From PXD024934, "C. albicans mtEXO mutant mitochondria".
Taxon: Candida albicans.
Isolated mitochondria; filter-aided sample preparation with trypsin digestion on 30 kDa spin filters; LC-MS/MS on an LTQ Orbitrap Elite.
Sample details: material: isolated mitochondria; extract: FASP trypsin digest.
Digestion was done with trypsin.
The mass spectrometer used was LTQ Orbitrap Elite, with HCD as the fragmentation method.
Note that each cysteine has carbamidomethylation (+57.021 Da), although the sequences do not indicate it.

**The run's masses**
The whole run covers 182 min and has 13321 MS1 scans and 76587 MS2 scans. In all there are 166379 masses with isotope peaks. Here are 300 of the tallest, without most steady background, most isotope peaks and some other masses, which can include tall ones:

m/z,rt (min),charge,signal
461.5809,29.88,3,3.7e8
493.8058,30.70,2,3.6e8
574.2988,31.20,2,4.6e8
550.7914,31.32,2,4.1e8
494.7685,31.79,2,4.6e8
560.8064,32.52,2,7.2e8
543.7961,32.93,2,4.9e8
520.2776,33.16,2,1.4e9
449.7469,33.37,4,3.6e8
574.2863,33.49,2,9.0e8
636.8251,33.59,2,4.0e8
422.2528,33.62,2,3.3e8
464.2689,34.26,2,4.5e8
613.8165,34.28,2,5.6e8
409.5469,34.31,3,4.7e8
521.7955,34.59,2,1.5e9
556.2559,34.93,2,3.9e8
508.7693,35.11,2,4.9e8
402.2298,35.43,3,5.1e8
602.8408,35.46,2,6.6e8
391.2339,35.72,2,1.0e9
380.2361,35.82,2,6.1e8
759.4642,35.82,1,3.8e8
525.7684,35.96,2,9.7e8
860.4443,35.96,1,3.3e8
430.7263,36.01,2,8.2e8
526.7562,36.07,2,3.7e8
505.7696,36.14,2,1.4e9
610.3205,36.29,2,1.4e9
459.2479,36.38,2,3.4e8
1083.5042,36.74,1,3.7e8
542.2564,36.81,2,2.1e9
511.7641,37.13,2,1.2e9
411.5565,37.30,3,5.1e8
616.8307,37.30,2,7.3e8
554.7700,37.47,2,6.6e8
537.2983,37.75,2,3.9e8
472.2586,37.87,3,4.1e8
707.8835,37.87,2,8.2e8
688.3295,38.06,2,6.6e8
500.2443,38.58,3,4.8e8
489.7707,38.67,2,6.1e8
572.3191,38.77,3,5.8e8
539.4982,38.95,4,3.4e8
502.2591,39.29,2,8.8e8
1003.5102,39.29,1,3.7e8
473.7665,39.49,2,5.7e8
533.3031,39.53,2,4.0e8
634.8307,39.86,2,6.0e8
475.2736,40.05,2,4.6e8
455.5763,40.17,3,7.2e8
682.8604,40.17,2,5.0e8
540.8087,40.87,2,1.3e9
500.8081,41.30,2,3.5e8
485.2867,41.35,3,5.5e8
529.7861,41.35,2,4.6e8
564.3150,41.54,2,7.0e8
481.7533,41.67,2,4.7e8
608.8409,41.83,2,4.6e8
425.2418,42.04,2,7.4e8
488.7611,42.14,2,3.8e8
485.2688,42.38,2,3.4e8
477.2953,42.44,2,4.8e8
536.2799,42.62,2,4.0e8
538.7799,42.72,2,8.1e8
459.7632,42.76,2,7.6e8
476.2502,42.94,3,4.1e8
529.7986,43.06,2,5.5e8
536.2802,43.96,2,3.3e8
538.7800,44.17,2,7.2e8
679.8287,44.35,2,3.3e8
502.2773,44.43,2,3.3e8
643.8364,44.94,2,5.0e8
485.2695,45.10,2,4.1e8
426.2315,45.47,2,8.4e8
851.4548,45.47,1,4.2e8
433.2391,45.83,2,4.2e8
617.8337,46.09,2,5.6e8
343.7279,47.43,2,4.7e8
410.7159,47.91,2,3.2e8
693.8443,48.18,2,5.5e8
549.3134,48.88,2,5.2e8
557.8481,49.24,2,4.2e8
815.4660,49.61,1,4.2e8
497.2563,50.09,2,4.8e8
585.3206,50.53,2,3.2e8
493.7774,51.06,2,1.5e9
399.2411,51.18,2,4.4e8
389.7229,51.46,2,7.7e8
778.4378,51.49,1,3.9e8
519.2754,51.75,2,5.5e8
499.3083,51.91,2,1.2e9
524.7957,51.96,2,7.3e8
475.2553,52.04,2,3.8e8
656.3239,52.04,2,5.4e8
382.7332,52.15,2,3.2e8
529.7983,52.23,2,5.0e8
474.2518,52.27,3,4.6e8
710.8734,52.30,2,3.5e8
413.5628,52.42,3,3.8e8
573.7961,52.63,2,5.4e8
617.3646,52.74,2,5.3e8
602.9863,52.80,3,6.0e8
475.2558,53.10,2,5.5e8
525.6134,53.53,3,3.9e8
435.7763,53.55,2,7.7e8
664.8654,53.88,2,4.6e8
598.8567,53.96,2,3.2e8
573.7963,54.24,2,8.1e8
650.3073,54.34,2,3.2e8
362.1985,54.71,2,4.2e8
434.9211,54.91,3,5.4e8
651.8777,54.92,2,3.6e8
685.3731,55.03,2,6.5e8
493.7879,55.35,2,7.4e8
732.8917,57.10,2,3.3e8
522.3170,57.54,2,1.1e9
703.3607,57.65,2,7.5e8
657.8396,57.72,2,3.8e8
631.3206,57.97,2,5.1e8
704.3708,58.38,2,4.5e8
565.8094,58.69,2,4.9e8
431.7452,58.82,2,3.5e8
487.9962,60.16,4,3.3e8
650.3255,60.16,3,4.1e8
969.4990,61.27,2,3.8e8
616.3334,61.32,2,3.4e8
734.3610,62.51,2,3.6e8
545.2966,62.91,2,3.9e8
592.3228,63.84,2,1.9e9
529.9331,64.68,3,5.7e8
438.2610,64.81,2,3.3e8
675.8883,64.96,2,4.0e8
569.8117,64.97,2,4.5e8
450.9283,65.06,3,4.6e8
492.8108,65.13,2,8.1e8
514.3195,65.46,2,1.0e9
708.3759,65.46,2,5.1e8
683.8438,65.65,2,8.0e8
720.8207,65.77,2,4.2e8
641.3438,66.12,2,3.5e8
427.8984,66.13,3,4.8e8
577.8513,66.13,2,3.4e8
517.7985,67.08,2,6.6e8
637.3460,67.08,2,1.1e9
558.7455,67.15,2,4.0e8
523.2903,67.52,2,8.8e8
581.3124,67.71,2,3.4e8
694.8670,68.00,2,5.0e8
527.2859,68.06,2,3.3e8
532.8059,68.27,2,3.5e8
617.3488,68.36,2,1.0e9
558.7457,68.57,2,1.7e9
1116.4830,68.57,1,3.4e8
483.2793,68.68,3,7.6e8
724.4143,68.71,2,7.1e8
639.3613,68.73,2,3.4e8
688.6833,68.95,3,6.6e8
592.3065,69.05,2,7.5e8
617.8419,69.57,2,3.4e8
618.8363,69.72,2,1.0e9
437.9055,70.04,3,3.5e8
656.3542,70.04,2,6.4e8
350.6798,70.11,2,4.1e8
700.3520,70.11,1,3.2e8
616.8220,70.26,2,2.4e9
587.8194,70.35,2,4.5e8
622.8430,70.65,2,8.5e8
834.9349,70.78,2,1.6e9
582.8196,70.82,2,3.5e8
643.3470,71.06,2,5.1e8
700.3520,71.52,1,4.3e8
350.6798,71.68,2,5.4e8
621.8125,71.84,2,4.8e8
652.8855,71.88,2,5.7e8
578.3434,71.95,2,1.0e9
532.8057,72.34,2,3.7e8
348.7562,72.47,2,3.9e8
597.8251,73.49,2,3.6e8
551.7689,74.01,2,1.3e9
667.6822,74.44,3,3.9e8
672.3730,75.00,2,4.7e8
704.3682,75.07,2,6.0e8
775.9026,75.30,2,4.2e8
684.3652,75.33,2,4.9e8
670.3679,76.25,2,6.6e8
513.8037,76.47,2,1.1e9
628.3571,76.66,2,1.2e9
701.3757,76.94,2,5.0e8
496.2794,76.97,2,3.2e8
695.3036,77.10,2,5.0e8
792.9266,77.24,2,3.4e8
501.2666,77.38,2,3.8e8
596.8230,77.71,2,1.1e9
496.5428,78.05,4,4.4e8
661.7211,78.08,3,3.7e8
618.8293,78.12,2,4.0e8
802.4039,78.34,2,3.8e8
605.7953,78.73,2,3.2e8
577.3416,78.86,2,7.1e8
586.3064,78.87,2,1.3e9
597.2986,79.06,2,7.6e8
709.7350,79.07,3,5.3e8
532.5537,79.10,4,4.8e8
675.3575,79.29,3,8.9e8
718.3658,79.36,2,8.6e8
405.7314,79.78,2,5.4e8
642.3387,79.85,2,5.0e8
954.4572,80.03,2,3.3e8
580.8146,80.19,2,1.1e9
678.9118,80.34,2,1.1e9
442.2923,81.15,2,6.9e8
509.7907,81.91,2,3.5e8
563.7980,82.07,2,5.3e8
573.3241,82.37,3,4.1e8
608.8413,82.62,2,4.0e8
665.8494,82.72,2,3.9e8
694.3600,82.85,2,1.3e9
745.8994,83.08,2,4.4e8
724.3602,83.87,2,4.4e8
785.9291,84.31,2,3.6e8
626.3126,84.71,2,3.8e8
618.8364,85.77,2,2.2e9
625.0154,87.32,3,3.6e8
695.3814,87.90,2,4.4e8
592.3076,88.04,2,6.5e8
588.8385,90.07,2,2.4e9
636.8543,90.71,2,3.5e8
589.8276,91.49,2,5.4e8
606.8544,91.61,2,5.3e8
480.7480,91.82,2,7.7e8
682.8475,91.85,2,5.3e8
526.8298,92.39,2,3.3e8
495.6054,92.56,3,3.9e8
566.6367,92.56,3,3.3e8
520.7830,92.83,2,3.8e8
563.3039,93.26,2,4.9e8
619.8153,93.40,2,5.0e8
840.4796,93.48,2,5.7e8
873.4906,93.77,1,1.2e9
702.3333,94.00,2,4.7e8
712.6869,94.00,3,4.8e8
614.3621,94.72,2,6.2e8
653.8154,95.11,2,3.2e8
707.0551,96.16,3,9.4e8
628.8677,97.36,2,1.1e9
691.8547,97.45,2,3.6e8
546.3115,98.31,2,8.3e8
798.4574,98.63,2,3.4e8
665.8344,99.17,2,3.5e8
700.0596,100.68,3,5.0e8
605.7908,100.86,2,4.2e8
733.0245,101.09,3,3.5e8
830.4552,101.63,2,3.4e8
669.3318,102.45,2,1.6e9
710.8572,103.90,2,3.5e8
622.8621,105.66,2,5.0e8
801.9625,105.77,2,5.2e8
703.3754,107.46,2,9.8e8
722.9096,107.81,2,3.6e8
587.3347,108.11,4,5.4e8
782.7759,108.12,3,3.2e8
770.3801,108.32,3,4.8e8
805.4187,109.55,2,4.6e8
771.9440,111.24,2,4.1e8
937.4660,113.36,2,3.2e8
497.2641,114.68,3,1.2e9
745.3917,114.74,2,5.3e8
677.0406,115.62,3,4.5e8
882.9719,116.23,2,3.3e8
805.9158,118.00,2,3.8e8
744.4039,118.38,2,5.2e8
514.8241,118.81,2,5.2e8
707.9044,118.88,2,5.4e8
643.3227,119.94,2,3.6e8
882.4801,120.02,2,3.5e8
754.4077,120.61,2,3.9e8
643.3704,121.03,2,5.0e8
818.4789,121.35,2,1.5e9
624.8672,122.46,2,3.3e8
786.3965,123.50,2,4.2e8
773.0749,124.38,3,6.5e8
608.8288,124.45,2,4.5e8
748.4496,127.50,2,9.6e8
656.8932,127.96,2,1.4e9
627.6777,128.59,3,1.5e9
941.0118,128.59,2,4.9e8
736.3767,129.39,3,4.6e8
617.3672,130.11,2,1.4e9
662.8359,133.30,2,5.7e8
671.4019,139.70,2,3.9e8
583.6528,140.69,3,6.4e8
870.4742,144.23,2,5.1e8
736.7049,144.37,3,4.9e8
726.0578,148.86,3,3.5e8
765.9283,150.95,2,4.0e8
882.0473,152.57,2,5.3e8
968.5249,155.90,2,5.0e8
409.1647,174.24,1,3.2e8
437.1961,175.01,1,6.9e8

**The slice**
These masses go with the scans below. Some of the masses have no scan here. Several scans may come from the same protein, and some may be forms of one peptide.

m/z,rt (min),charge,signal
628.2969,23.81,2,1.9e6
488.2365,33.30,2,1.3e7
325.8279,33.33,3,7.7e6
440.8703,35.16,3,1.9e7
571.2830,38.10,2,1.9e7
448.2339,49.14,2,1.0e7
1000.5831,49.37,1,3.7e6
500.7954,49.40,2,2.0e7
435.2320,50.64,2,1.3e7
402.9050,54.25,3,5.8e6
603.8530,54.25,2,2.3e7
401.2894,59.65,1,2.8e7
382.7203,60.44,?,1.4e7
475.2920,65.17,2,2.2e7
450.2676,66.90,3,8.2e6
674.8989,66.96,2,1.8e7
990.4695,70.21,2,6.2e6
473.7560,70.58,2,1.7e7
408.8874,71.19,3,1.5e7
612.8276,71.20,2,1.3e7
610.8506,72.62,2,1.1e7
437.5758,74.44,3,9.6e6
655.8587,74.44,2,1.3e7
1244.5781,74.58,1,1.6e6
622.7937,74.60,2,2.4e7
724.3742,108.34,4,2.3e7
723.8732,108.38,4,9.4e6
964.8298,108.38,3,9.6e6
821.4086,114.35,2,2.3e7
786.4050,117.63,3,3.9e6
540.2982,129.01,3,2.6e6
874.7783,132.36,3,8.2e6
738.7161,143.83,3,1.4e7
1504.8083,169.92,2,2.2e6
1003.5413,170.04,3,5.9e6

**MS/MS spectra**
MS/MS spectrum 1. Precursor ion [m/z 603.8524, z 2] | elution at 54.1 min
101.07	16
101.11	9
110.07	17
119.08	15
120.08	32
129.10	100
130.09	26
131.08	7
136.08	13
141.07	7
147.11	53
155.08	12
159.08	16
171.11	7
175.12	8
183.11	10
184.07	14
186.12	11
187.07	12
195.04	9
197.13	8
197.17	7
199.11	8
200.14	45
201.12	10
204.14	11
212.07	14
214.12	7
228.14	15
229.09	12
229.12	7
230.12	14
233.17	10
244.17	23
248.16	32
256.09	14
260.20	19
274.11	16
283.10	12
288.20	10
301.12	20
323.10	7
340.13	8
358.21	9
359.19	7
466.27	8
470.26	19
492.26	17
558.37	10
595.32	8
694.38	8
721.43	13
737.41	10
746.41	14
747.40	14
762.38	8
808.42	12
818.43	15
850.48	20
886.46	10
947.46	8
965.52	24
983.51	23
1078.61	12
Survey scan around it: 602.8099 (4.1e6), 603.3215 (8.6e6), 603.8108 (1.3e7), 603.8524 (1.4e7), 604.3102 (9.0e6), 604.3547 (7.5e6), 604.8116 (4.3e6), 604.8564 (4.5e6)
Matched peaks: {"147.11": "y1", "248.16": "y2", "737.41": "y7", "965.52": "y9", "1078.61": "y10", "129.10": "y1-H2O", "130.09": "y1-NH3", "101.11": "a1"}
Putative IDs:
#1 KLDLTTSSLTK - 99%
Source protein: dynamin GTPase (MGM1, Q5AFB7)

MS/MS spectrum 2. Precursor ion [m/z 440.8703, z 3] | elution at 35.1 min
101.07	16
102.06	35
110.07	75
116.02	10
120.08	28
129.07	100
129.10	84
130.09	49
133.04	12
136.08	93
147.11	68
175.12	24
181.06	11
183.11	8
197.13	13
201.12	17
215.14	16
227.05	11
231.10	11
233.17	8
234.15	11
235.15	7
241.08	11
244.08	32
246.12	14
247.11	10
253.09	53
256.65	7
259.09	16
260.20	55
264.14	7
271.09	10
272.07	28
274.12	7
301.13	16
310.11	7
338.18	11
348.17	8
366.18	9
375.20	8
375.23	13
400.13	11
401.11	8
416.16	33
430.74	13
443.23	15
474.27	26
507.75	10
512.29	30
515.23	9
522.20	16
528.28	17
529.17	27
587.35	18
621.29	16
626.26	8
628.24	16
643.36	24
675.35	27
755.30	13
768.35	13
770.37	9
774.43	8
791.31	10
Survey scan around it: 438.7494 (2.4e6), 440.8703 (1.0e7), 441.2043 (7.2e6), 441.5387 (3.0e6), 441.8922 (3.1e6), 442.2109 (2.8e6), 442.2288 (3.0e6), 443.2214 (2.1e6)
Matched peaks: {"147.11": "y1", "260.20": "y2", "375.23": "y3", "512.29": "y4", "256.65": "y4^2+", "675.35": "y5", "338.18": "y5^2+", "774.43": "y6", "129.10": "y1-H2O", "130.09": "y1-NH3", "443.23": "y7-H2O^2+", "507.75": "y8-H2O^2+", "271.09": "b2-H2O", "272.07": "b2-NH3", "400.13": "b3-H2O", "401.11": "b3-NH3", "529.17": "b4-H2O", "628.24": "b5-H2O", "791.31": "b6-H2O", "522.20": "b8-H2O^2+", "101.07": "a1", "231.10": "int. EE-CO", "241.08": "int. EE-H2O", "253.09": "int. HD", "259.09": "int. EE", "301.13": "int. YH", "366.18": "int. HDL", "416.16": "int. YHD", "515.23": "int. VYHD", "102.06": "imm(E)", "110.07": "imm(H)", "133.04": "imm(C(cam))", "136.08": "imm(Y)"}
Putative IDs:
#1 QCEEVYHDLK - 99%
Source protein: dynamin GTPase (MGM1, Q5AFB7)

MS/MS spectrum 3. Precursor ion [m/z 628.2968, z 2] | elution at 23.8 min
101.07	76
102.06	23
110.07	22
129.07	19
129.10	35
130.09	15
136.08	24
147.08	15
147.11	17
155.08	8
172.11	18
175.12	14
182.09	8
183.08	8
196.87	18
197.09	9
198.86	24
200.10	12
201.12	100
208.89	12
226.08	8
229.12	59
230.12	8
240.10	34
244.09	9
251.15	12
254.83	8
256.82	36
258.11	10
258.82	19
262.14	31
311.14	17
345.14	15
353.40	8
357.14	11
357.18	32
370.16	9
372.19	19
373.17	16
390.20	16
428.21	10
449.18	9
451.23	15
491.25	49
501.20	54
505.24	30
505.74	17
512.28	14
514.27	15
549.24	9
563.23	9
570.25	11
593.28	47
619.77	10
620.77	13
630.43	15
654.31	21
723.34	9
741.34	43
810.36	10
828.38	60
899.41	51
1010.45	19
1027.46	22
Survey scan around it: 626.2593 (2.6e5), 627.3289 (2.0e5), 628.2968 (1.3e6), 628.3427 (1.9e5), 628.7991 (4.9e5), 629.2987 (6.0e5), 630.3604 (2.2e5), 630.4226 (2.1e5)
Matched peaks: {"147.11": "y1", "262.14": "y2", "390.20": "y3", "491.25": "y4", "654.31": "y5", "741.34": "y6", "828.38": "y7", "899.41": "y8", "1027.46": "y9", "229.12": "b2", "357.18": "b3", "428.21": "b4", "129.10": "y1-H2O", "130.09": "y1-NH3", "372.19": "y3-H2O", "373.17": "y3-NH3", "723.34": "y6-H2O", "810.36": "y7-H2O", "1010.45": "y9-NH3", "505.24": "y9-H2O^2+", "570.25": "y10-NH3^2+", "201.12": "a2", "619.77": "precursor-NH3^2+", "172.11": "int. QA-CO", "200.10": "int. QA", "230.12": "int. TQ", "240.10": "int. EQ-H2O", "244.09": "int. QD", "258.11": "int. EQ", "345.14": "int. TQD", "101.07": "imm(Q)", "102.06": "imm(E)", "136.08": "imm(Y)"}
Putative IDs:
#1 VEQASSYTQDK - 99%
Source protein: dynamin GTPase (MGM1, Q5AFB7)

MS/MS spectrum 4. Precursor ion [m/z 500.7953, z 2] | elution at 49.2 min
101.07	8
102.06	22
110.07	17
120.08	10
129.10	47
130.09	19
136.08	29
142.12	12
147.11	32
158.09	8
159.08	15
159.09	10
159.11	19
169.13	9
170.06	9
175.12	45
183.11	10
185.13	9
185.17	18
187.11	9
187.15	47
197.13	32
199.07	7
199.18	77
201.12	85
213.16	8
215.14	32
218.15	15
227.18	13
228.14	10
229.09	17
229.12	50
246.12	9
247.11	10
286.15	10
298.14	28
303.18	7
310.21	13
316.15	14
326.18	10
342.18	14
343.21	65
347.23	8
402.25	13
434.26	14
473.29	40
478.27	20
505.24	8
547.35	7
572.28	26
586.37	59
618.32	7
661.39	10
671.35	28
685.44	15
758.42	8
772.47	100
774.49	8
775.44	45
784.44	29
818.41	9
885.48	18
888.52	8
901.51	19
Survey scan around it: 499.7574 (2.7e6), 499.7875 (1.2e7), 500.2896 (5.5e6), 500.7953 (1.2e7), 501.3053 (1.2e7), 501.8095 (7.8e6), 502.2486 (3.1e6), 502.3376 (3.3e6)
Matched peaks: {"175.12": "y1", "303.18": "y2", "402.25": "y3", "473.29": "y4", "586.37": "y5", "685.44": "y6", "772.47": "y7", "901.51": "y8", "229.12": "b2", "316.15": "b3", "158.09": "y1-NH3", "286.15": "y2-NH3", "298.14": "b3-H2O", "201.12": "a2", "101.07": "imm(Q)", "102.06": "imm(E)"}
Putative IDs:
#1 VESVLAVQR - 99%
Source protein: dynamin GTPase (MGM1, Q5AFB7)
Another precursor seems to contribute: LINNLSTVK, charge 2, m/z 501.31; its peaks: y1 147.11, b2 227.18, y3 347.23, y4 434.26, y5 547.35, y6 661.39, y7 775.44, y8 888.52

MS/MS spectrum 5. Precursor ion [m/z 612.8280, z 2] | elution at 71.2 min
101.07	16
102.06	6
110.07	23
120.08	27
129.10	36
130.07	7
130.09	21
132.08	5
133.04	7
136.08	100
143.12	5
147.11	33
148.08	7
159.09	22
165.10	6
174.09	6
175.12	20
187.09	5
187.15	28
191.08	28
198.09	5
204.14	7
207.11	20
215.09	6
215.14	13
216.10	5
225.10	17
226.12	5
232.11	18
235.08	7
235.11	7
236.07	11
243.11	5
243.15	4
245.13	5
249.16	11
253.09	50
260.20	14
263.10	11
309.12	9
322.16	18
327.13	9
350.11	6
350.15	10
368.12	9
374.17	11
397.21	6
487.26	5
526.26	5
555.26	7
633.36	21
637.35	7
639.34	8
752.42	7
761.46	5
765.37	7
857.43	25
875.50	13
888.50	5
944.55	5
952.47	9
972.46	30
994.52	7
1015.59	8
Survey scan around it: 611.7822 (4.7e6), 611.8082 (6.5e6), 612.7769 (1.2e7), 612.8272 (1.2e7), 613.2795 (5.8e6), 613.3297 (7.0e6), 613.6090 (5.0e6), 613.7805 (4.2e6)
Matched peaks: {"147.11": "y1", "260.20": "y2", "633.36": "y5", "761.46": "y6", "875.50": "y7", "350.15": "b2", "129.10": "y1-H2O", "130.09": "y1-NH3", "322.16": "a2", "374.17": "int. PFE", "487.26": "int. PFEL", "102.06": "imm(E)", "120.08": "imm(F)", "136.08": "imm(Y)", "159.09": "imm(W)"}
Putative IDs:
#1 YWNKPFELK - 99%
Source protein: dynamin GTPase (MGM1, Q5AFB7)

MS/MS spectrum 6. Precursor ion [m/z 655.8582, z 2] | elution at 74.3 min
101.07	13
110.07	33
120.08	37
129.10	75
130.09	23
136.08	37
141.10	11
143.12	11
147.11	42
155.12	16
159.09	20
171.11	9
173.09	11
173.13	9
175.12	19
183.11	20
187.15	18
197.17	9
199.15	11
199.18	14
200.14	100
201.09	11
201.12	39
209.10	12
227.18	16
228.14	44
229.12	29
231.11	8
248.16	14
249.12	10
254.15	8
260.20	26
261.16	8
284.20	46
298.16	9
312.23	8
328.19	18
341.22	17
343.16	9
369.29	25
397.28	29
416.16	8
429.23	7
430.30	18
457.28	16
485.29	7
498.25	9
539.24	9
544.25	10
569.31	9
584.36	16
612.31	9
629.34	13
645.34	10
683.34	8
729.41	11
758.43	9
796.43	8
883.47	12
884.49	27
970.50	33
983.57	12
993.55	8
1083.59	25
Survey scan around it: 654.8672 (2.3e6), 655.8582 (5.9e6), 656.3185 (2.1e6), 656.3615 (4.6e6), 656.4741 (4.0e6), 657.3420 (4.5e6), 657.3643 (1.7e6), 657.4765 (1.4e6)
Matched peaks: {"147.11": "y1", "260.20": "y2", "569.31": "y5", "796.43": "y7", "883.47": "y8", "970.50": "y9", "1083.59": "y10", "228.14": "b2", "341.22": "b3", "129.10": "y1-H2O", "130.09": "y1-NH3", "200.14": "a2", "110.07": "imm(H)"}
Putative IDs:
#1 NLLSSLNHDGIK - 99%
Source protein: dynamin GTPase (MGM1, Q5AFB7)
Another precursor seems to contribute: DIVVSNVVAAPAR, charge 2, m/z 655.88; its peaks: y1 175.12, b2 229.12, b3 328.19, y5 485.29, y6 584.36, y9 884.49, y10 983.57

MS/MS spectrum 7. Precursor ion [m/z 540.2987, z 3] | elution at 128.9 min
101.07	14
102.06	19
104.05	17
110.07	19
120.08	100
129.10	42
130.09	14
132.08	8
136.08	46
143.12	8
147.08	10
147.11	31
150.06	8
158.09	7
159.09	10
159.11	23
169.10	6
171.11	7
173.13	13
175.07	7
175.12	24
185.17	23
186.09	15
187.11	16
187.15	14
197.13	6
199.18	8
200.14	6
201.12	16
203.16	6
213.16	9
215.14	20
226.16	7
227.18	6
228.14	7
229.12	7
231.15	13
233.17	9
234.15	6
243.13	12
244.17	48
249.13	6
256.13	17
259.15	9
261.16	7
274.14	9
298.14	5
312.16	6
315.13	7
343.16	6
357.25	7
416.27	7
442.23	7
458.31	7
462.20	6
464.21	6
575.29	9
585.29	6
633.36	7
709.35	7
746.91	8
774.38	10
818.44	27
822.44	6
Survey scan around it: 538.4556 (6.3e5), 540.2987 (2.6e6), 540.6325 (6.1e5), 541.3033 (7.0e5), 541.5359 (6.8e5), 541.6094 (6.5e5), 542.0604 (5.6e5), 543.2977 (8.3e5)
Matched peaks: {"147.11": "y1", "244.17": "y2", "357.25": "y3", "633.36": "y5", "818.44": "y7", "175.07": "b2", "274.14": "b3", "129.10": "y1-H2O", "130.09": "y1-NH3", "226.16": "y2-H2O", "256.13": "b3-H2O", "585.29": "b6-H2O", "147.08": "a2", "315.13": "int. GQE", "462.20": "int. GQEF", "101.07": "imm(Q)", "102.06": "imm(E)", "120.08": "imm(F)"}
Putative IDs:
#1 SSVLESVVGQEFLPK - 99%
Source protein: dynamin GTPase (MGM1, Q5AFB7)

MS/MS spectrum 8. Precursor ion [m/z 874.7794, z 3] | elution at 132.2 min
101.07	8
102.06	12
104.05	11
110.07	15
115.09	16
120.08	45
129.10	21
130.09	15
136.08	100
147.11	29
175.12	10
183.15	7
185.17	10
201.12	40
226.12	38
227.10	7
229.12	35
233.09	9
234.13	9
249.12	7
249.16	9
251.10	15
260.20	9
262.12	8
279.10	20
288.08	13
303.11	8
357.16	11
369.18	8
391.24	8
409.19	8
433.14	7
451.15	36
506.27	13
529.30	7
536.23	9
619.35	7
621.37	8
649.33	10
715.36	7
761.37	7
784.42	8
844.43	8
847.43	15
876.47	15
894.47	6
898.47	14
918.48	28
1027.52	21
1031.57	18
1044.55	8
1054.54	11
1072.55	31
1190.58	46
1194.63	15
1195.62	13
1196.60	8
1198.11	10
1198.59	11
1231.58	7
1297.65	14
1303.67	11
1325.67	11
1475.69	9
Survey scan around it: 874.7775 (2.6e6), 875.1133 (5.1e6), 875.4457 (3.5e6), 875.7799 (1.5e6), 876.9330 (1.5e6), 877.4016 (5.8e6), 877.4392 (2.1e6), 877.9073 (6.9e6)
Matched peaks: {"147.11": "y1", "260.20": "y2", "391.24": "y3", "506.27": "y4", "619.35": "y5", "847.43": "y7", "918.48": "y8", "1031.57": "y9", "1194.63": "y10", "1325.67": "y11", "229.12": "b2", "761.37": "b6", "1072.55": "b9", "1297.65": "b11", "649.33": "b11^2+", "129.10": "y1-H2O", "130.09": "y1-NH3", "1054.54": "b9-H2O", "844.43": "b14-NH3^2+", "201.12": "a2", "1044.55": "a9", "226.12": "int. PQ", "234.13": "int. FN-CO", "262.12": "int. FN", "357.16": "int. PQM", "101.07": "imm(Q)", "102.06": "imm(E)", "104.05": "imm(M)", "120.08": "imm(F)", "136.08": "imm(Y)"}
Putative IDs:
#1 VEFNDRPLTPQMYLANNIDMLK - 99%
Source protein: dynamin GTPase (MGM1, Q5AFB7)

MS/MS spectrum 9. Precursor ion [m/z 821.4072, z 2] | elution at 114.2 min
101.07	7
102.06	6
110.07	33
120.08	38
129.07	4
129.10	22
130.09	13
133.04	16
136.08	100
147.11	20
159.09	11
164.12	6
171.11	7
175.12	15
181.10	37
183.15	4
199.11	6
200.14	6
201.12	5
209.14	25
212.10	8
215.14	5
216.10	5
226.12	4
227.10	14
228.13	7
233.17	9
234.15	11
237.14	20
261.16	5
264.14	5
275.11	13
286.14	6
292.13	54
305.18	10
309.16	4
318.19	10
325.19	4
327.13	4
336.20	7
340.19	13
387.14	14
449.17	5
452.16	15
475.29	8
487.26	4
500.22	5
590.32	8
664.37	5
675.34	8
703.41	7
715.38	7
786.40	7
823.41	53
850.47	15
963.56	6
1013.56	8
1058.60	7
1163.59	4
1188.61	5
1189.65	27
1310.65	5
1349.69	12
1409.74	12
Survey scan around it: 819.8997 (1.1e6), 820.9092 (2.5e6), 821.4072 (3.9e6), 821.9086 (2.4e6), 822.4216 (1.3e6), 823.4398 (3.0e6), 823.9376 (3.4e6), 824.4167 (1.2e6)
Matched peaks: {"147.11": "y1", "234.15": "y2", "305.18": "y3", "475.29": "y5", "590.32": "y6", "703.41": "y7", "850.47": "y8", "963.56": "y9", "1189.65": "y11", "1349.69": "y12", "675.34": "y12^2+", "292.13": "b2", "452.16": "b3", "129.10": "y1-H2O", "130.09": "y1-NH3", "275.11": "b2-NH3", "264.14": "a2", "171.11": "int. AV", "199.11": "int. PE-CO", "227.10": "int. PE", "233.17": "int. IF-CO", "261.16": "int. IF", "286.14": "int. DAV", "340.19": "int. PEI", "387.14": "int. CPE", "487.26": "int. PEIF", "500.22": "int. CPEI", "101.07": "imm(Q)", "102.06": "imm(E)", "120.08": "imm(F)", "133.04": "imm(C(cam))", "136.08": "imm(Y)"}
Putative IDs:
#1 YQCPEIFLDAVASK at M+1 - 99%
Source protein: dynamin GTPase (MGM1, Q5AFB7)

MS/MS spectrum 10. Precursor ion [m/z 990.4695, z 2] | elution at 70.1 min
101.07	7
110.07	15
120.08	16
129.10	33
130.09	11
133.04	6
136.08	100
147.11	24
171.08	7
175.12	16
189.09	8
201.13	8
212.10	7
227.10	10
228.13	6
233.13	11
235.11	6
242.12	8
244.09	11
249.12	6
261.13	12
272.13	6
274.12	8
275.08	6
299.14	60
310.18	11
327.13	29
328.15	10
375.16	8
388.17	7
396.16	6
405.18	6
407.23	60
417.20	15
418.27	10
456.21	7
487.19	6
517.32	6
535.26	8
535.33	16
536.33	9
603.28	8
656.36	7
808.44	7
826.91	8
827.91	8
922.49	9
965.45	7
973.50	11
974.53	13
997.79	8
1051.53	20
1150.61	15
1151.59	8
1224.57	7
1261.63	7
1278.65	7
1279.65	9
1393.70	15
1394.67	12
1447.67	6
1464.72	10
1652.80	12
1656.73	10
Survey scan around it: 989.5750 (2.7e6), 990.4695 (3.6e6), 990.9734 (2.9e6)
Matched peaks: {"147.11": "y1", "310.18": "y2", "407.23": "y3", "535.33": "y4", "808.44": "y6", "922.49": "y7", "1051.53": "y8", "1150.61": "y9", "1278.65": "y10", "1393.70": "y11", "1464.72": "y12", "1652.80": "y14", "826.91": "y14^2+", "327.13": "b2", "129.10": "y1-H2O", "130.09": "y1-NH3", "517.32": "y4-H2O", "1261.63": "y10-NH3", "1447.67": "y12-NH3", "396.16": "b3-H2O", "299.14": "a2", "171.08": "int. ST-H2O", "189.09": "int. ST", "228.13": "int. QV", "233.13": "int. PY-CO", "244.09": "int. DQ", "261.13": "int. PY", "274.12": "int. CI", "275.08": "int. NC", "101.07": "imm(Q)", "133.04": "imm(C(cam))", "136.08": "imm(Y)", "1279.65": "y10 isotope"}
Putative IDs:
#1 YYSTADQVENCIKPYK at M+1 - 99%
Source protein: dynamin GTPase (MGM1, Q5AFB7)

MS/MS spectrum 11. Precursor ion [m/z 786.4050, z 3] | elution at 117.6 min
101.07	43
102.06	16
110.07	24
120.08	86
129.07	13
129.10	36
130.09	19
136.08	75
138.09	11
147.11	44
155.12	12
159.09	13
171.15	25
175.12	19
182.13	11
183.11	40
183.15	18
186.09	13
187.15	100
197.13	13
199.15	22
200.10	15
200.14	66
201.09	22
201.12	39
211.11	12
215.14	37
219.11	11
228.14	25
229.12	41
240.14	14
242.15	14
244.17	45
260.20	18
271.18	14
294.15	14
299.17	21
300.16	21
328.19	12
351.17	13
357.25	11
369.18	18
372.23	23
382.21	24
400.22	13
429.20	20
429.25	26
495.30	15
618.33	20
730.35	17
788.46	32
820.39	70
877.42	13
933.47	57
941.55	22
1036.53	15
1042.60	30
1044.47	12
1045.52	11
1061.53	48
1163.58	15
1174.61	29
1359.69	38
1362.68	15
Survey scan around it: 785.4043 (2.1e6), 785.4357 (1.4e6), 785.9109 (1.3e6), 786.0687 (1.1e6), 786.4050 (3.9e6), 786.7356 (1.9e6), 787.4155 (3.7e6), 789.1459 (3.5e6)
Matched peaks: {"147.11": "y1", "260.20": "y2", "1163.58": "y9", "1362.68": "y11", "228.14": "b2", "129.10": "y1-H2O", "130.09": "y1-NH3", "211.11": "b2-NH3", "369.18": "b4-NH3", "730.35": "b7-H2O", "877.42": "b8-H2O", "101.07": "a1", "200.14": "a2", "299.17": "int. VAQ", "102.06": "imm(E)", "110.07": "imm(H)", "120.08": "imm(F)", "136.08": "imm(Y)"}
Putative IDs:
#1 QVTGYQAFVAQQNFEHTFLK at M+1 - 90%
Source protein: dynamin GTPase (MGM1, Q5AFB7)

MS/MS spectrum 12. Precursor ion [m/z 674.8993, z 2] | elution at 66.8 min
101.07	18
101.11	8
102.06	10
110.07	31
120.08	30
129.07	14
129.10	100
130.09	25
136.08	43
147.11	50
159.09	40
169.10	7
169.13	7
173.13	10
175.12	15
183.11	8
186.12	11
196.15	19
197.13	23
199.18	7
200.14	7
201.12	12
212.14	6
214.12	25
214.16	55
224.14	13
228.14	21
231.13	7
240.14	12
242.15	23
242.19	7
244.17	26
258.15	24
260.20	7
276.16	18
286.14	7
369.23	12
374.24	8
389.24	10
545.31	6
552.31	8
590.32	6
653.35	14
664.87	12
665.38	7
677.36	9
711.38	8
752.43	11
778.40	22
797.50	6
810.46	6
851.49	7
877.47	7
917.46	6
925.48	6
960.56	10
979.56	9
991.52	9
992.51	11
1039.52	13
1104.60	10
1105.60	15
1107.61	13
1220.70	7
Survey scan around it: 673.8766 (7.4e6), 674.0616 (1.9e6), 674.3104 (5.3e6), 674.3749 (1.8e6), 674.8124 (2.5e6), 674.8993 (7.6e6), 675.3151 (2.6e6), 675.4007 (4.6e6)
Matched peaks: {"147.11": "y1", "276.16": "y2", "389.24": "y3", "552.31": "y4", "653.35": "y5", "752.43": "y6", "851.49": "y7", "979.56": "y8", "1107.61": "y9", "1220.70": "y10", "242.19": "b2", "797.50": "b7", "960.56": "b8", "129.10": "y1-H2O", "130.09": "y1-NH3", "258.15": "y2-H2O", "545.31": "y9-H2O^2+", "101.11": "a1", "101.07": "imm(Q)", "102.06": "imm(E)", "136.08": "imm(Y)"}
Putative IDs:
#1 KLQQVVTYLEK - 99%
Source protein: dynamin GTPase (MGM1, Q5AFB7)
Another precursor seems to contribute: QILNVSTSENLK, charge 2, m/z 673.37; its peaks: b2 242.15, y2 260.20, y3 374.24, y5 590.32, y7 778.40, y8 877.47, y9 991.52, y10 1104.60

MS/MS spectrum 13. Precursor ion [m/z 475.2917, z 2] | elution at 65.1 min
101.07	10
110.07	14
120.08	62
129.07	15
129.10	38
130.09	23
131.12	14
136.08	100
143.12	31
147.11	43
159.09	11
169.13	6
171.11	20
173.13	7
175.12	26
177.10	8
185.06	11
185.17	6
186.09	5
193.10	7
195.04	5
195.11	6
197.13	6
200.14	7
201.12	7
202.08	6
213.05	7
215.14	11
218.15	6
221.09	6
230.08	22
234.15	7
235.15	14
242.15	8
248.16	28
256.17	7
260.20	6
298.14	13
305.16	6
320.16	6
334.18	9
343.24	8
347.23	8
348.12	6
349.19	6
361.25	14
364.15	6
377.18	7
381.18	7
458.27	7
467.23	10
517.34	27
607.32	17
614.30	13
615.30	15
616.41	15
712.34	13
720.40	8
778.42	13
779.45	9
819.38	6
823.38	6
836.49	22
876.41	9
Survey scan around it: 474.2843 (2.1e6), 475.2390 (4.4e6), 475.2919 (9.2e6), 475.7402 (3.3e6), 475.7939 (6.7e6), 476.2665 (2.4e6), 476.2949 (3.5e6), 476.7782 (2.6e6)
Matched peaks: {"147.11": "y1", "248.16": "y2", "361.25": "y3", "517.34": "y5", "616.41": "y6", "836.49": "y8", "171.11": "b2", "334.18": "b3", "129.10": "y1-H2O", "130.09": "y1-NH3", "343.24": "y3-H2O", "143.12": "a2", "256.17": "int. VGV", "320.16": "int. GYV", "377.18": "int. GYVG", "136.08": "imm(Y)"}
Putative IDs:
#1 LGYVGVITK - 99%
Source protein: dynamin GTPase (MGM1, Q5AFB7)

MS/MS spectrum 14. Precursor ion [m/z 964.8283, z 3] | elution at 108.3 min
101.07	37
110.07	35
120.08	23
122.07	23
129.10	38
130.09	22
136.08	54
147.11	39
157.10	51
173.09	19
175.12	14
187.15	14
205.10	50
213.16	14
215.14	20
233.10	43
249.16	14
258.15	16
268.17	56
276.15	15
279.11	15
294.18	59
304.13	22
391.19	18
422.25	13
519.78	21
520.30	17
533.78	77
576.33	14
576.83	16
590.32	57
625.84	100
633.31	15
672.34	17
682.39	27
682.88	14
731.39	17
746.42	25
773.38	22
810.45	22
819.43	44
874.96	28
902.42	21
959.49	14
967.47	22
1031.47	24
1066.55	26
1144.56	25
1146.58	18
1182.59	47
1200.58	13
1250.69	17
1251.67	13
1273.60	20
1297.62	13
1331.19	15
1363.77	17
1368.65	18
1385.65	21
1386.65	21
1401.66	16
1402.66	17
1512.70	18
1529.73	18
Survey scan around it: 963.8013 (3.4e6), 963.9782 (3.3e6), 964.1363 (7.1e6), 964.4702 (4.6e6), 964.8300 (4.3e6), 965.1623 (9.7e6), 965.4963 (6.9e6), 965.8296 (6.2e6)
Matched peaks: {"147.11": "y1", "294.18": "y2", "422.25": "y3", "672.34": "y5", "773.38": "y6", "902.42": "y7", "1031.47": "y8", "1144.56": "y9", "1273.60": "y10", "1401.66": "y11", "1529.73": "y12", "233.10": "b2", "304.13": "b3", "731.39": "b7", "1066.55": "b10", "533.78": "b10^2+", "590.32": "b11^2+", "1250.69": "b12", "625.84": "b12^2+", "1363.77": "b13", "682.39": "b13^2+", "746.42": "b14^2+", "810.45": "b15^2+", "874.96": "b16^2+", "129.10": "y1-H2O", "130.09": "y1-NH3", "1512.70": "y12-NH3", "205.10": "a2", "101.07": "imm(Q)", "110.07": "imm(H)", "120.08": "imm(F)", "136.08": "imm(Y)", "1402.66": "y11 isotope"}
Putative IDs:
#1 TMAASLRPTHLAIQQELEETSYQFK - 99%
Source protein: dynamin GTPase (MGM1, Q5AFB7)

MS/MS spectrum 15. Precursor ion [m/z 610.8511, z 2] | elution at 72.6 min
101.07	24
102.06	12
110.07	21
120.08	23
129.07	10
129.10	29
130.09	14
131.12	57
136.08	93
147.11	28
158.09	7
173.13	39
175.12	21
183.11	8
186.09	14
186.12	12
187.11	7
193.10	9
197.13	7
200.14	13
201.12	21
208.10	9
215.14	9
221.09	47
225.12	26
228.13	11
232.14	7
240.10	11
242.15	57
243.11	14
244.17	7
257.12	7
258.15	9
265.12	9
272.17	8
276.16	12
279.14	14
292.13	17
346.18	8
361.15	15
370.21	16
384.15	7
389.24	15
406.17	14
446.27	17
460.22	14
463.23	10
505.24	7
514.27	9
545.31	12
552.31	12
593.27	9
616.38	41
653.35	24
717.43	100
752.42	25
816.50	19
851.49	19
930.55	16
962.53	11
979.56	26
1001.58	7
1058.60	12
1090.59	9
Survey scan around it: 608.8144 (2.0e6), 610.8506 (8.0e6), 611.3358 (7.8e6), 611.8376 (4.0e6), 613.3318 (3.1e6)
Compared with scan 12, the neutral mass is about 128.10 Da lighter. Shared peaks include scan 12's y1, y2, y3, y4, y5, y6, y7 and y8.
Matched peaks: {"147.11": "y1", "276.16": "y2", "389.24": "y3", "552.31": "y4", "653.35": "y5", "752.42": "y6", "851.49": "y7", "979.56": "y8", "242.15": "b2", "370.21": "b3", "129.10": "y1-H2O", "130.09": "y1-NH3", "258.15": "y2-H2O", "962.53": "y8-NH3", "1090.59": "y9-NH3", "545.31": "y9-H2O^2+", "225.12": "b2-NH3", "101.07": "imm(Q)", "102.06": "imm(E)", "136.08": "imm(Y)"}
Putative IDs:
#1 LQQVVTYLEK - 99%
Source protein: dynamin GTPase (MGM1, Q5AFB7)
Another precursor seems to contribute: YGANVTGITLGR, charge 2, m/z 611.33; its peaks: y1 175.12, b2 221.09, y2 232.14, b3 292.13, b4 406.17, y4 446.27, b5 505.24, y6 616.38, y7 717.43, y8 816.50, y10 1001.58, y11 1058.60

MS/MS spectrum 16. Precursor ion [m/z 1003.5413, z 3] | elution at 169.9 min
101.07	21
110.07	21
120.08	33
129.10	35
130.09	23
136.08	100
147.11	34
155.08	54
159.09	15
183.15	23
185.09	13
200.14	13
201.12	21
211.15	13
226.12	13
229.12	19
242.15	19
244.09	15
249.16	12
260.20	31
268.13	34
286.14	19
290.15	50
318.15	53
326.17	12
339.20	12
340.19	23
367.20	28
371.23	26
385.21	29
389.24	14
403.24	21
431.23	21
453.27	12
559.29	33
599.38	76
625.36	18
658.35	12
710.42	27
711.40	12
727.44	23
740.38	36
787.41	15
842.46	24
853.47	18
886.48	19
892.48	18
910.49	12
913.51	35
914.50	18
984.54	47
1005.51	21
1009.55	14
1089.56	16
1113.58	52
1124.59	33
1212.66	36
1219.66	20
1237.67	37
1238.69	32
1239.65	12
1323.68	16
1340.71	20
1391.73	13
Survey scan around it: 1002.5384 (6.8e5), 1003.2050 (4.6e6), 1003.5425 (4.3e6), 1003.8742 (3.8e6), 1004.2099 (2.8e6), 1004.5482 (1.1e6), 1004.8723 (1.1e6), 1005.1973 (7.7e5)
Matched peaks: {"147.11": "y1", "260.20": "y2", "389.24": "y3", "599.38": "y5", "727.44": "y6", "842.46": "y7", "913.51": "y8", "984.54": "y9", "1113.58": "y10", "1212.66": "y11", "1340.71": "y12", "185.09": "b2", "286.14": "b3", "385.21": "b4", "910.49": "b9", "1009.55": "b10", "1124.59": "b11", "1237.67": "b12", "1391.73": "b14", "129.10": "y1-H2O", "130.09": "y1-NH3", "371.23": "y3-H2O", "710.42": "y6-NH3", "1323.68": "y12-NH3", "268.13": "b3-H2O", "367.20": "b4-H2O", "892.48": "b9-H2O", "1219.66": "b12-H2O", "155.08": "int. PG", "183.15": "int. LP-CO", "201.12": "int. TV", "211.15": "int. LP", "226.12": "int. QP", "229.12": "int. DL", "242.15": "int. IQ", "244.09": "int. DQ", "318.15": "int. PGY", "326.17": "int. PDL", "339.20": "int. QPI", "340.19": "int. PIE", "431.23": "int. LPGY", "453.27": "int. PIEL", "559.29": "int. PGYIQ", "625.36": "int. PDLSLV", "101.07": "imm(Q)", "136.08": "imm(Y)"}
Putative IDs:
#1 SPTVPDLSLVDLPGYIQVEAADQPIELK at M+1 - 99%
Source protein: dynamin GTPase (MGM1, Q5AFB7)

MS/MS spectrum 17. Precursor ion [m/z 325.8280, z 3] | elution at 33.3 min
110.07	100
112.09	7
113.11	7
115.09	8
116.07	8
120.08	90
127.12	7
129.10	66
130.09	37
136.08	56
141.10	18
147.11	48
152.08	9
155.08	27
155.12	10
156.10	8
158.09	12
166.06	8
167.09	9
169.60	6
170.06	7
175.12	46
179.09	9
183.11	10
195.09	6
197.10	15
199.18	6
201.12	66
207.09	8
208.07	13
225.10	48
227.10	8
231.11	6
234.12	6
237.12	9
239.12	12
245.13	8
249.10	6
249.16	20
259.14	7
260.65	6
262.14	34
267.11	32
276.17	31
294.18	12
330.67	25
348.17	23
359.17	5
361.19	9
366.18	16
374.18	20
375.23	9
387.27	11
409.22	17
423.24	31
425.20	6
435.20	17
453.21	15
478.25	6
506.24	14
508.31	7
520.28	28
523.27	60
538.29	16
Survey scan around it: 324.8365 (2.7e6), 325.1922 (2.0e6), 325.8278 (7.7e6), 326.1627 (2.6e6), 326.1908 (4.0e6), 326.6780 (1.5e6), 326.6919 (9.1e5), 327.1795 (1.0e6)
Matched peaks: {"175.12": "y1", "409.22": "y3", "523.27": "y4", "330.67": "y5^2+", "374.18": "y6^2+", "453.21": "b4", "158.09": "y1-NH3", "506.24": "y4-NH3", "435.20": "b4-H2O", "201.12": "a2", "110.07": "imm(H)", "112.09": "imm(R-NH3)", "120.08": "imm(F)"}
Putative IDs:
#1 DLSHNFSR - 99%
Source protein: dynamin GTPase (MGM1, Q5AFB7)

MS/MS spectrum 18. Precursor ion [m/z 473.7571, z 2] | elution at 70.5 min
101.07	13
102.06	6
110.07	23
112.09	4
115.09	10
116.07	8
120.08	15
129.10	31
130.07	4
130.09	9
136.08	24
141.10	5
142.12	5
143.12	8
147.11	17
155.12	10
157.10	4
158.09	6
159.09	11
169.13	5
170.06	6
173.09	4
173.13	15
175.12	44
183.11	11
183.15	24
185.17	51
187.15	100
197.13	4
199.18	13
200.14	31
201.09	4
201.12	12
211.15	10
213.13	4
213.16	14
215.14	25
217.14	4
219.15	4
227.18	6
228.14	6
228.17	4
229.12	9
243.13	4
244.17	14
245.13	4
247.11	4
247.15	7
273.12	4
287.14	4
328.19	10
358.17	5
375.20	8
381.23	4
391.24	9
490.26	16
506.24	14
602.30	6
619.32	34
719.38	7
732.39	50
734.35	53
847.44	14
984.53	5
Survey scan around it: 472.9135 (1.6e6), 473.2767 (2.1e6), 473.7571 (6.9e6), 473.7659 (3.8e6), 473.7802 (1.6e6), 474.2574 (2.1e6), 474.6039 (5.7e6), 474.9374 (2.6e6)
Matched peaks: {"175.12": "y1", "375.20": "y3", "506.24": "y4", "619.32": "y5", "734.35": "y6", "847.44": "y7", "213.16": "b2", "328.19": "b3", "158.09": "y1-NH3", "287.14": "y2-NH3", "358.17": "y3-NH3", "602.30": "y5-NH3", "185.17": "a2", "102.06": "imm(E)", "112.09": "imm(R-NH3)"}
Putative IDs:
#1 VLDLMAER - 99%
Source protein: dynamin GTPase (MGM1, Q5AFB7)

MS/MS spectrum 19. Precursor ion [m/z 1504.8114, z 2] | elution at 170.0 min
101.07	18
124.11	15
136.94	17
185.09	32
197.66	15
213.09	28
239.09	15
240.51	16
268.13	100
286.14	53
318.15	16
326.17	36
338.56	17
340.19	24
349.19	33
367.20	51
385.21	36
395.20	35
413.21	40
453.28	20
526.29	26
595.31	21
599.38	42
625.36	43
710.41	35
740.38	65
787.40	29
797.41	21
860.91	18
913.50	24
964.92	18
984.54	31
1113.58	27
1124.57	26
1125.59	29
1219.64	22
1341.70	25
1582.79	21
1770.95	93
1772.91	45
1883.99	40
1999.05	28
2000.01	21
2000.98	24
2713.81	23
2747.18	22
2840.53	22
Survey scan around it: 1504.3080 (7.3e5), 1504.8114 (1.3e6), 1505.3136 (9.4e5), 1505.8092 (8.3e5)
Matched peaks: {"599.38": "y5", "913.50": "y8", "984.54": "y9", "1113.58": "y10", "1770.95": "y16", "1999.05": "y18", "185.09": "b2", "286.14": "b3", "385.21": "b4", "797.41": "b8", "710.41": "y6-NH3", "268.13": "b3-H2O", "367.20": "b4-H2O", "213.09": "int. PD", "318.15": "int. PGY", "326.17": "int. PDL", "340.19": "int. PIE", "413.21": "int. TVPD", "453.28": "int. PIEL", "526.29": "int. PDLSL", "625.36": "int. PDLSLV", "101.07": "imm(Q)"}
Putative IDs:
#1 SPTVPDLSLVDLPGYIQVEAADQPIELK at M+1 - 90%
Source protein: dynamin GTPase (MGM1, Q5AFB7)

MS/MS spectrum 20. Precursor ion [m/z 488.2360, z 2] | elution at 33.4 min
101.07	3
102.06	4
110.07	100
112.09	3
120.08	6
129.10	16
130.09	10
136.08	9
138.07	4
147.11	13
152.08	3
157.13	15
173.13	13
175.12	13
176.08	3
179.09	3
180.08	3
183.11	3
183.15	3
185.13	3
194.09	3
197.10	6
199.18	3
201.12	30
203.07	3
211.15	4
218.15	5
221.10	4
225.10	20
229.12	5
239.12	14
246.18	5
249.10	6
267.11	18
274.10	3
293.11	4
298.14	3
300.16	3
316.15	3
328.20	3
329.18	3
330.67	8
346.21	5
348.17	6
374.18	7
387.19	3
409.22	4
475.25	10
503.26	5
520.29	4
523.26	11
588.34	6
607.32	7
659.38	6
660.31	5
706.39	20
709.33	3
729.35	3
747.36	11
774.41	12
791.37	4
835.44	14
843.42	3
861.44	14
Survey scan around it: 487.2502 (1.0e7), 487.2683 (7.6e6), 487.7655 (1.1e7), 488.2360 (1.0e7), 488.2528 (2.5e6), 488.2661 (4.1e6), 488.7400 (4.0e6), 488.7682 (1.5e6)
Same neutral mass as scan 17, in a different charge state and at about the same time. The peaks in common include scan 17's y1, y3, y4, y5^2+ and y6^2+.
Matched peaks: {"175.12": "y1", "409.22": "y3", "523.26": "y4", "330.67": "y5^2+", "747.36": "y6", "374.18": "y6^2+", "229.12": "b2", "316.15": "b3", "729.35": "y6-H2O", "843.42": "y7-NH3", "298.14": "b3-H2O", "201.12": "a2", "110.07": "imm(H)", "112.09": "imm(R-NH3)", "120.08": "imm(F)"}
Putative IDs:
#1 DLSHNFSR - 99%
Source protein: dynamin GTPase (MGM1, Q5AFB7)
Another precursor seems to contribute: HEVSPFTR, charge 2, m/z 486.75; its peaks: b2 267.11, y4 520.29, y5 607.32, y6 706.39, y7 835.44

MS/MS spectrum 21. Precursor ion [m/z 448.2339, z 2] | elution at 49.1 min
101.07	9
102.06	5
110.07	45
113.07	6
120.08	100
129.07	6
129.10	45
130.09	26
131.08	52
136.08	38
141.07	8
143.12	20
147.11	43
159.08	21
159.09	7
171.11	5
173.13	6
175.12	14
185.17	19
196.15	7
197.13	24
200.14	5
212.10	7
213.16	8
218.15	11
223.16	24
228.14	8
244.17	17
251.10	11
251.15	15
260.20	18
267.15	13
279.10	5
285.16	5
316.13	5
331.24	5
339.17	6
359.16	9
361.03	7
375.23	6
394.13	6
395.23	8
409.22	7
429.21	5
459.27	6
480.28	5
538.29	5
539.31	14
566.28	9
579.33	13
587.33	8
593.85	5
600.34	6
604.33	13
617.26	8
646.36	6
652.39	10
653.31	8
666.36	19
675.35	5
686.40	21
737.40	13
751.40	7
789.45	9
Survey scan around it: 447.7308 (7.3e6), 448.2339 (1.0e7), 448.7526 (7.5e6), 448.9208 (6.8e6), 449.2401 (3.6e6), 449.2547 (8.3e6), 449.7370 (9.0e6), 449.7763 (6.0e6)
Matched peaks: {"175.12": "y1", "409.22": "y3", "579.33": "y5", "666.36": "y6", "737.40": "y7", "159.08": "b2", "141.07": "b2-H2O", "212.10": "b3-H2O", "131.08": "a2", "120.08": "imm(F)"}
Putative IDs:
#1 ASASGLFSR - 75%
#2 QLDYDLK at M+1 - 5%
#3 something else - 20%
Source protein: dynamin GTPase (MGM1, Q5AFB7), if the peptide is right

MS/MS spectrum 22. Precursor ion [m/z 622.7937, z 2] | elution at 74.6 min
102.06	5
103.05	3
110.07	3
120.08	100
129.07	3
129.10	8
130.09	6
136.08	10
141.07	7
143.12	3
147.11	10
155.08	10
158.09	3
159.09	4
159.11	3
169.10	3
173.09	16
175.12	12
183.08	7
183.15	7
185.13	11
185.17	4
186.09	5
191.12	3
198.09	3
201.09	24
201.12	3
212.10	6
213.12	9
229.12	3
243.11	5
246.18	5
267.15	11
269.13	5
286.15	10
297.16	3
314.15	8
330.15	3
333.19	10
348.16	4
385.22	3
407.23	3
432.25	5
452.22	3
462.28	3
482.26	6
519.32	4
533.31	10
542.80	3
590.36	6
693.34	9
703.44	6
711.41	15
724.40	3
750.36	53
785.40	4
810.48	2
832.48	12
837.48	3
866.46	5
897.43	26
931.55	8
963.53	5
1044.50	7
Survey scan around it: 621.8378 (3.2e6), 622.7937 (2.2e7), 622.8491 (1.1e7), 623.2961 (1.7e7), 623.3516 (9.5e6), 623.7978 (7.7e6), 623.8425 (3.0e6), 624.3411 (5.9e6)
Matched peaks: {"175.12": "y1", "333.19": "y3", "432.25": "y4", "533.31": "y5", "693.34": "y6", "750.36": "y7", "897.43": "y8", "1044.50": "y9", "201.09": "b2", "348.16": "b3", "158.09": "y1-NH3", "183.08": "b2-H2O", "330.15": "b3-H2O", "102.06": "a1", "173.09": "a2", "201.12": "int. TV", "120.08": "imm(F)"}
Putative IDs:
#1 EAFFGCTVGTR - 99%
Source protein: dynamin GTPase (MGM1, Q5AFB7)
Another precursor seems to contribute: GGAGAVELASSVVK, charge 2, m/z 622.85; its peaks: y1 147.11, b3 186.09, b4 243.11, y2 246.18, b5 314.15, y5 519.32, y6 590.36, y7 703.44, y8 832.48, y9 931.55

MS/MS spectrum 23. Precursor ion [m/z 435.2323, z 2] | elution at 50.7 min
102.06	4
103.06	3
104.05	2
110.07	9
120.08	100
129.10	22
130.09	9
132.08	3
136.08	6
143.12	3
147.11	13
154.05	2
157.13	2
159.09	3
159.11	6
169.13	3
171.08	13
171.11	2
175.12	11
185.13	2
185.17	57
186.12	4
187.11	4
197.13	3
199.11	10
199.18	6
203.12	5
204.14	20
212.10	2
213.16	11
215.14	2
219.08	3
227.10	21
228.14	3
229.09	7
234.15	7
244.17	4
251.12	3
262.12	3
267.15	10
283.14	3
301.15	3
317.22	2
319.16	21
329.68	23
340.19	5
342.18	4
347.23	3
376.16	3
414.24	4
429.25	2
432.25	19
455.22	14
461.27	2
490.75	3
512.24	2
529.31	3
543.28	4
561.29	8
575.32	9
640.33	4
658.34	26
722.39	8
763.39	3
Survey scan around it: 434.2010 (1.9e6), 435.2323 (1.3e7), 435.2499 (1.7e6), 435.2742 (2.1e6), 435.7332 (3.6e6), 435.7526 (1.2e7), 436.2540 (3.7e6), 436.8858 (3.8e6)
Matched peaks: {"147.11": "y1", "234.15": "y2", "347.23": "y3", "461.27": "y4", "575.32": "y5", "722.39": "y6", "129.10": "y1-H2O", "130.09": "y1-NH3", "267.15": "a2", "342.18": "int. NNL", "376.16": "int. FNN", "120.08": "imm(F)"}
Putative IDs:
#1 FFNNLSK - 99%
Source protein: dynamin GTPase (MGM1, Q5AFB7)

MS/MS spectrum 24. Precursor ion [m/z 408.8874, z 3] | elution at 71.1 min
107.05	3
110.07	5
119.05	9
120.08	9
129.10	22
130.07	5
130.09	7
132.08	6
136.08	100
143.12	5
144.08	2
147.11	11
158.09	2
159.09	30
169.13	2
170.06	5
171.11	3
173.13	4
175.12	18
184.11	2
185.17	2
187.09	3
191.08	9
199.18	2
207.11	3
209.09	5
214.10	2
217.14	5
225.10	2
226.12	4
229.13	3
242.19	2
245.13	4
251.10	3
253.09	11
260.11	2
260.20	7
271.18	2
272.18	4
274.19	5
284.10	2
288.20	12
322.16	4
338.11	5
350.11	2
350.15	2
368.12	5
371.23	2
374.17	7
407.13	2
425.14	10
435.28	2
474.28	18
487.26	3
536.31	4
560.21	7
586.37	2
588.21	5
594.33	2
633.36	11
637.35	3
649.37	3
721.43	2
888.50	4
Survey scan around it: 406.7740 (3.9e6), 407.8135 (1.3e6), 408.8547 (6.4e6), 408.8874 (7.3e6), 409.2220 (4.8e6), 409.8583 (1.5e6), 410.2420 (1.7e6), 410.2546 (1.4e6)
Same neutral mass as scan 5, at another charge and at about the same time. Shared peaks include that scan's b2, y1, y2 and y5.
Matched peaks: {"147.11": "y1", "260.20": "y2", "536.31": "y4", "633.36": "y5", "350.15": "b2", "129.10": "y1-H2O", "130.09": "y1-NH3", "242.19": "y2-H2O", "371.23": "y3-H2O", "322.16": "a2", "217.14": "int. PF-CO", "245.13": "int. PF", "374.17": "int. PFE", "487.26": "int. PFEL", "120.08": "imm(F)", "136.08": "imm(Y)", "159.09": "imm(W)"}
Putative IDs:
#1 YWNKPFELK - 98%
Source protein: dynamin GTPase (MGM1, Q5AFB7)
Another precursor seems to contribute: DHDGYYWIR, charge 3, m/z 408.85; its peaks: y1 175.12, b2 253.09, y2 288.20, b3 368.12, b4 425.14, y3 474.28, b5 588.21, y4 637.35

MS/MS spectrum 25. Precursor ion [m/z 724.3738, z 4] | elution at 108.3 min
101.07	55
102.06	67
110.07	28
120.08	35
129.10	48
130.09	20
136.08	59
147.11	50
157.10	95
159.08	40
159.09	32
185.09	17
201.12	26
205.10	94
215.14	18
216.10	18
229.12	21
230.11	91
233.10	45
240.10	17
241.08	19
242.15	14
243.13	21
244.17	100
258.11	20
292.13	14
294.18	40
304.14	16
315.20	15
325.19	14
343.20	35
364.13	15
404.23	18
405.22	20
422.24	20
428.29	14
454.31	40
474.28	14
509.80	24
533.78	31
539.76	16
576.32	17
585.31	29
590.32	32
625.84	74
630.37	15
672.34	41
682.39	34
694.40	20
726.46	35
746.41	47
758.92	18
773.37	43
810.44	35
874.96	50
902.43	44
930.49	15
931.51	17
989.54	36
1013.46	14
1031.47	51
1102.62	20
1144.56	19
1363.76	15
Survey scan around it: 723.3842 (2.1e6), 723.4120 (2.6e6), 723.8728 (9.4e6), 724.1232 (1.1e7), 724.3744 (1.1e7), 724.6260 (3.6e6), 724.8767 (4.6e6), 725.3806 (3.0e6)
Matched peaks: {"147.11": "y1", "294.18": "y2", "422.24": "y3", "585.31": "y4", "672.34": "y5", "902.43": "y7", "1031.47": "y8", "1144.56": "y9", "233.10": "b2", "304.14": "b3", "533.78": "b10^2+", "590.32": "b11^2+", "625.84": "b12^2+", "1363.76": "b13", "682.39": "b13^2+", "746.41": "b14^2+", "810.44": "b15^2+", "874.96": "b16^2+", "931.51": "b17^2+", "129.10": "y1-H2O", "130.09": "y1-NH3", "404.23": "y3-H2O", "405.22": "y3-NH3", "1013.46": "y8-H2O", "205.10": "a2", "159.08": "int. AS", "201.12": "int. SL", "215.14": "int. EL-CO", "230.11": "int. AAS", "240.10": "int. QE-H2O", "242.15": "int. IQ", "243.13": "int. EL", "258.11": "int. QE", "292.13": "int. YQ", "343.20": "int. AASL", "101.07": "imm(Q)", "102.06": "imm(E)", "110.07": "imm(H)", "120.08": "imm(F)", "136.08": "imm(Y)"}
Putative IDs:
#1 TMAASLRPTHLAIQQELEETSYQFK at M+2 - 99%
Source protein: dynamin GTPase (MGM1, Q5AFB7)

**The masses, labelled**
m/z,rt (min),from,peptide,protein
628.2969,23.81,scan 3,VEQASSYTQDK,MGM1
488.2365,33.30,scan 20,DLSHNFSR,MGM1
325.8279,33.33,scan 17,DLSHNFSR,MGM1
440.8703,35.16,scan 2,QCEEVYHDLK,MGM1
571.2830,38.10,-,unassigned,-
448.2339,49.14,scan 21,ASASGLFSR (uncertain),"MGM1, if the peptide is right"
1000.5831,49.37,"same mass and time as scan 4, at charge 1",VESVLAVQR,MGM1
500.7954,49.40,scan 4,VESVLAVQR,MGM1
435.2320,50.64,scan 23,FFNNLSK,MGM1
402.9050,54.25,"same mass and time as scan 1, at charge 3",KLDLTTSSLTK,MGM1
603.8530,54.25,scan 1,KLDLTTSSLTK,MGM1
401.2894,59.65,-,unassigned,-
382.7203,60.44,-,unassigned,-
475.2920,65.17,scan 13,LGYVGVITK,MGM1
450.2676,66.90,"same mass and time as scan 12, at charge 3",KLQQVVTYLEK,MGM1
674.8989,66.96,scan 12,KLQQVVTYLEK,MGM1
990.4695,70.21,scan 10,YYSTADQVENCIKPYK at M+1,MGM1
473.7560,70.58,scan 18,VLDLMAER,MGM1
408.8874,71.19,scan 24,YWNKPFELK,MGM1
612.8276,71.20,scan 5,YWNKPFELK,MGM1
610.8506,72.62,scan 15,LQQVVTYLEK,MGM1
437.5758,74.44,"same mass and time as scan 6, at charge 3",NLLSSLNHDGIK,MGM1
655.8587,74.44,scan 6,NLLSSLNHDGIK,MGM1
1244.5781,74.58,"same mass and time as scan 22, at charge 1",EAFFGCTVGTR,MGM1
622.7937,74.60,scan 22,EAFFGCTVGTR,MGM1
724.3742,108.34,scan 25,TMAASLRPTHLAIQQELEETSYQFK at M+2,MGM1
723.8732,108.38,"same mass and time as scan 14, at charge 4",TMAASLRPTHLAIQQELEETSYQFK,MGM1
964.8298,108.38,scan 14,TMAASLRPTHLAIQQELEETSYQFK,MGM1
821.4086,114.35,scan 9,YQCPEIFLDAVASK at M+1,MGM1
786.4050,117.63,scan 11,QVTGYQAFVAQQNFEHTFLK at M+1,MGM1
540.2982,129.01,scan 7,SSVLESVVGQEFLPK,MGM1
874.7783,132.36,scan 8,VEFNDRPLTPQMYLANNIDMLK,MGM1
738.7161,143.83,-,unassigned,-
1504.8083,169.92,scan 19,SPTVPDLSLVDLPGYIQVEAADQPIELK at M+1,MGM1
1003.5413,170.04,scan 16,SPTVPDLSLVDLPGYIQVEAADQPIELK at M+1,MGM1

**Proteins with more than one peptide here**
- Scans 1, 2, 3, 4, 5, 6, 7, 8, 9, 10, 11, 12, 13, 14, 15, 16, 17, 18, 19, 20, 22, 23, 24 and 25: 20 peptides of dynamin GTPase (MGM1, Q5AFB7). These scans cover residues 75-85, 208-219, 234-248, 317-344, 418-426, 442-461, 465-475, 488-534, 539-546, 561-577, 602-612, 662-677, 704-713, 720-730, 790-803, 832-838 and 871-879 of its 897 residues. Scan 21 may belong here too.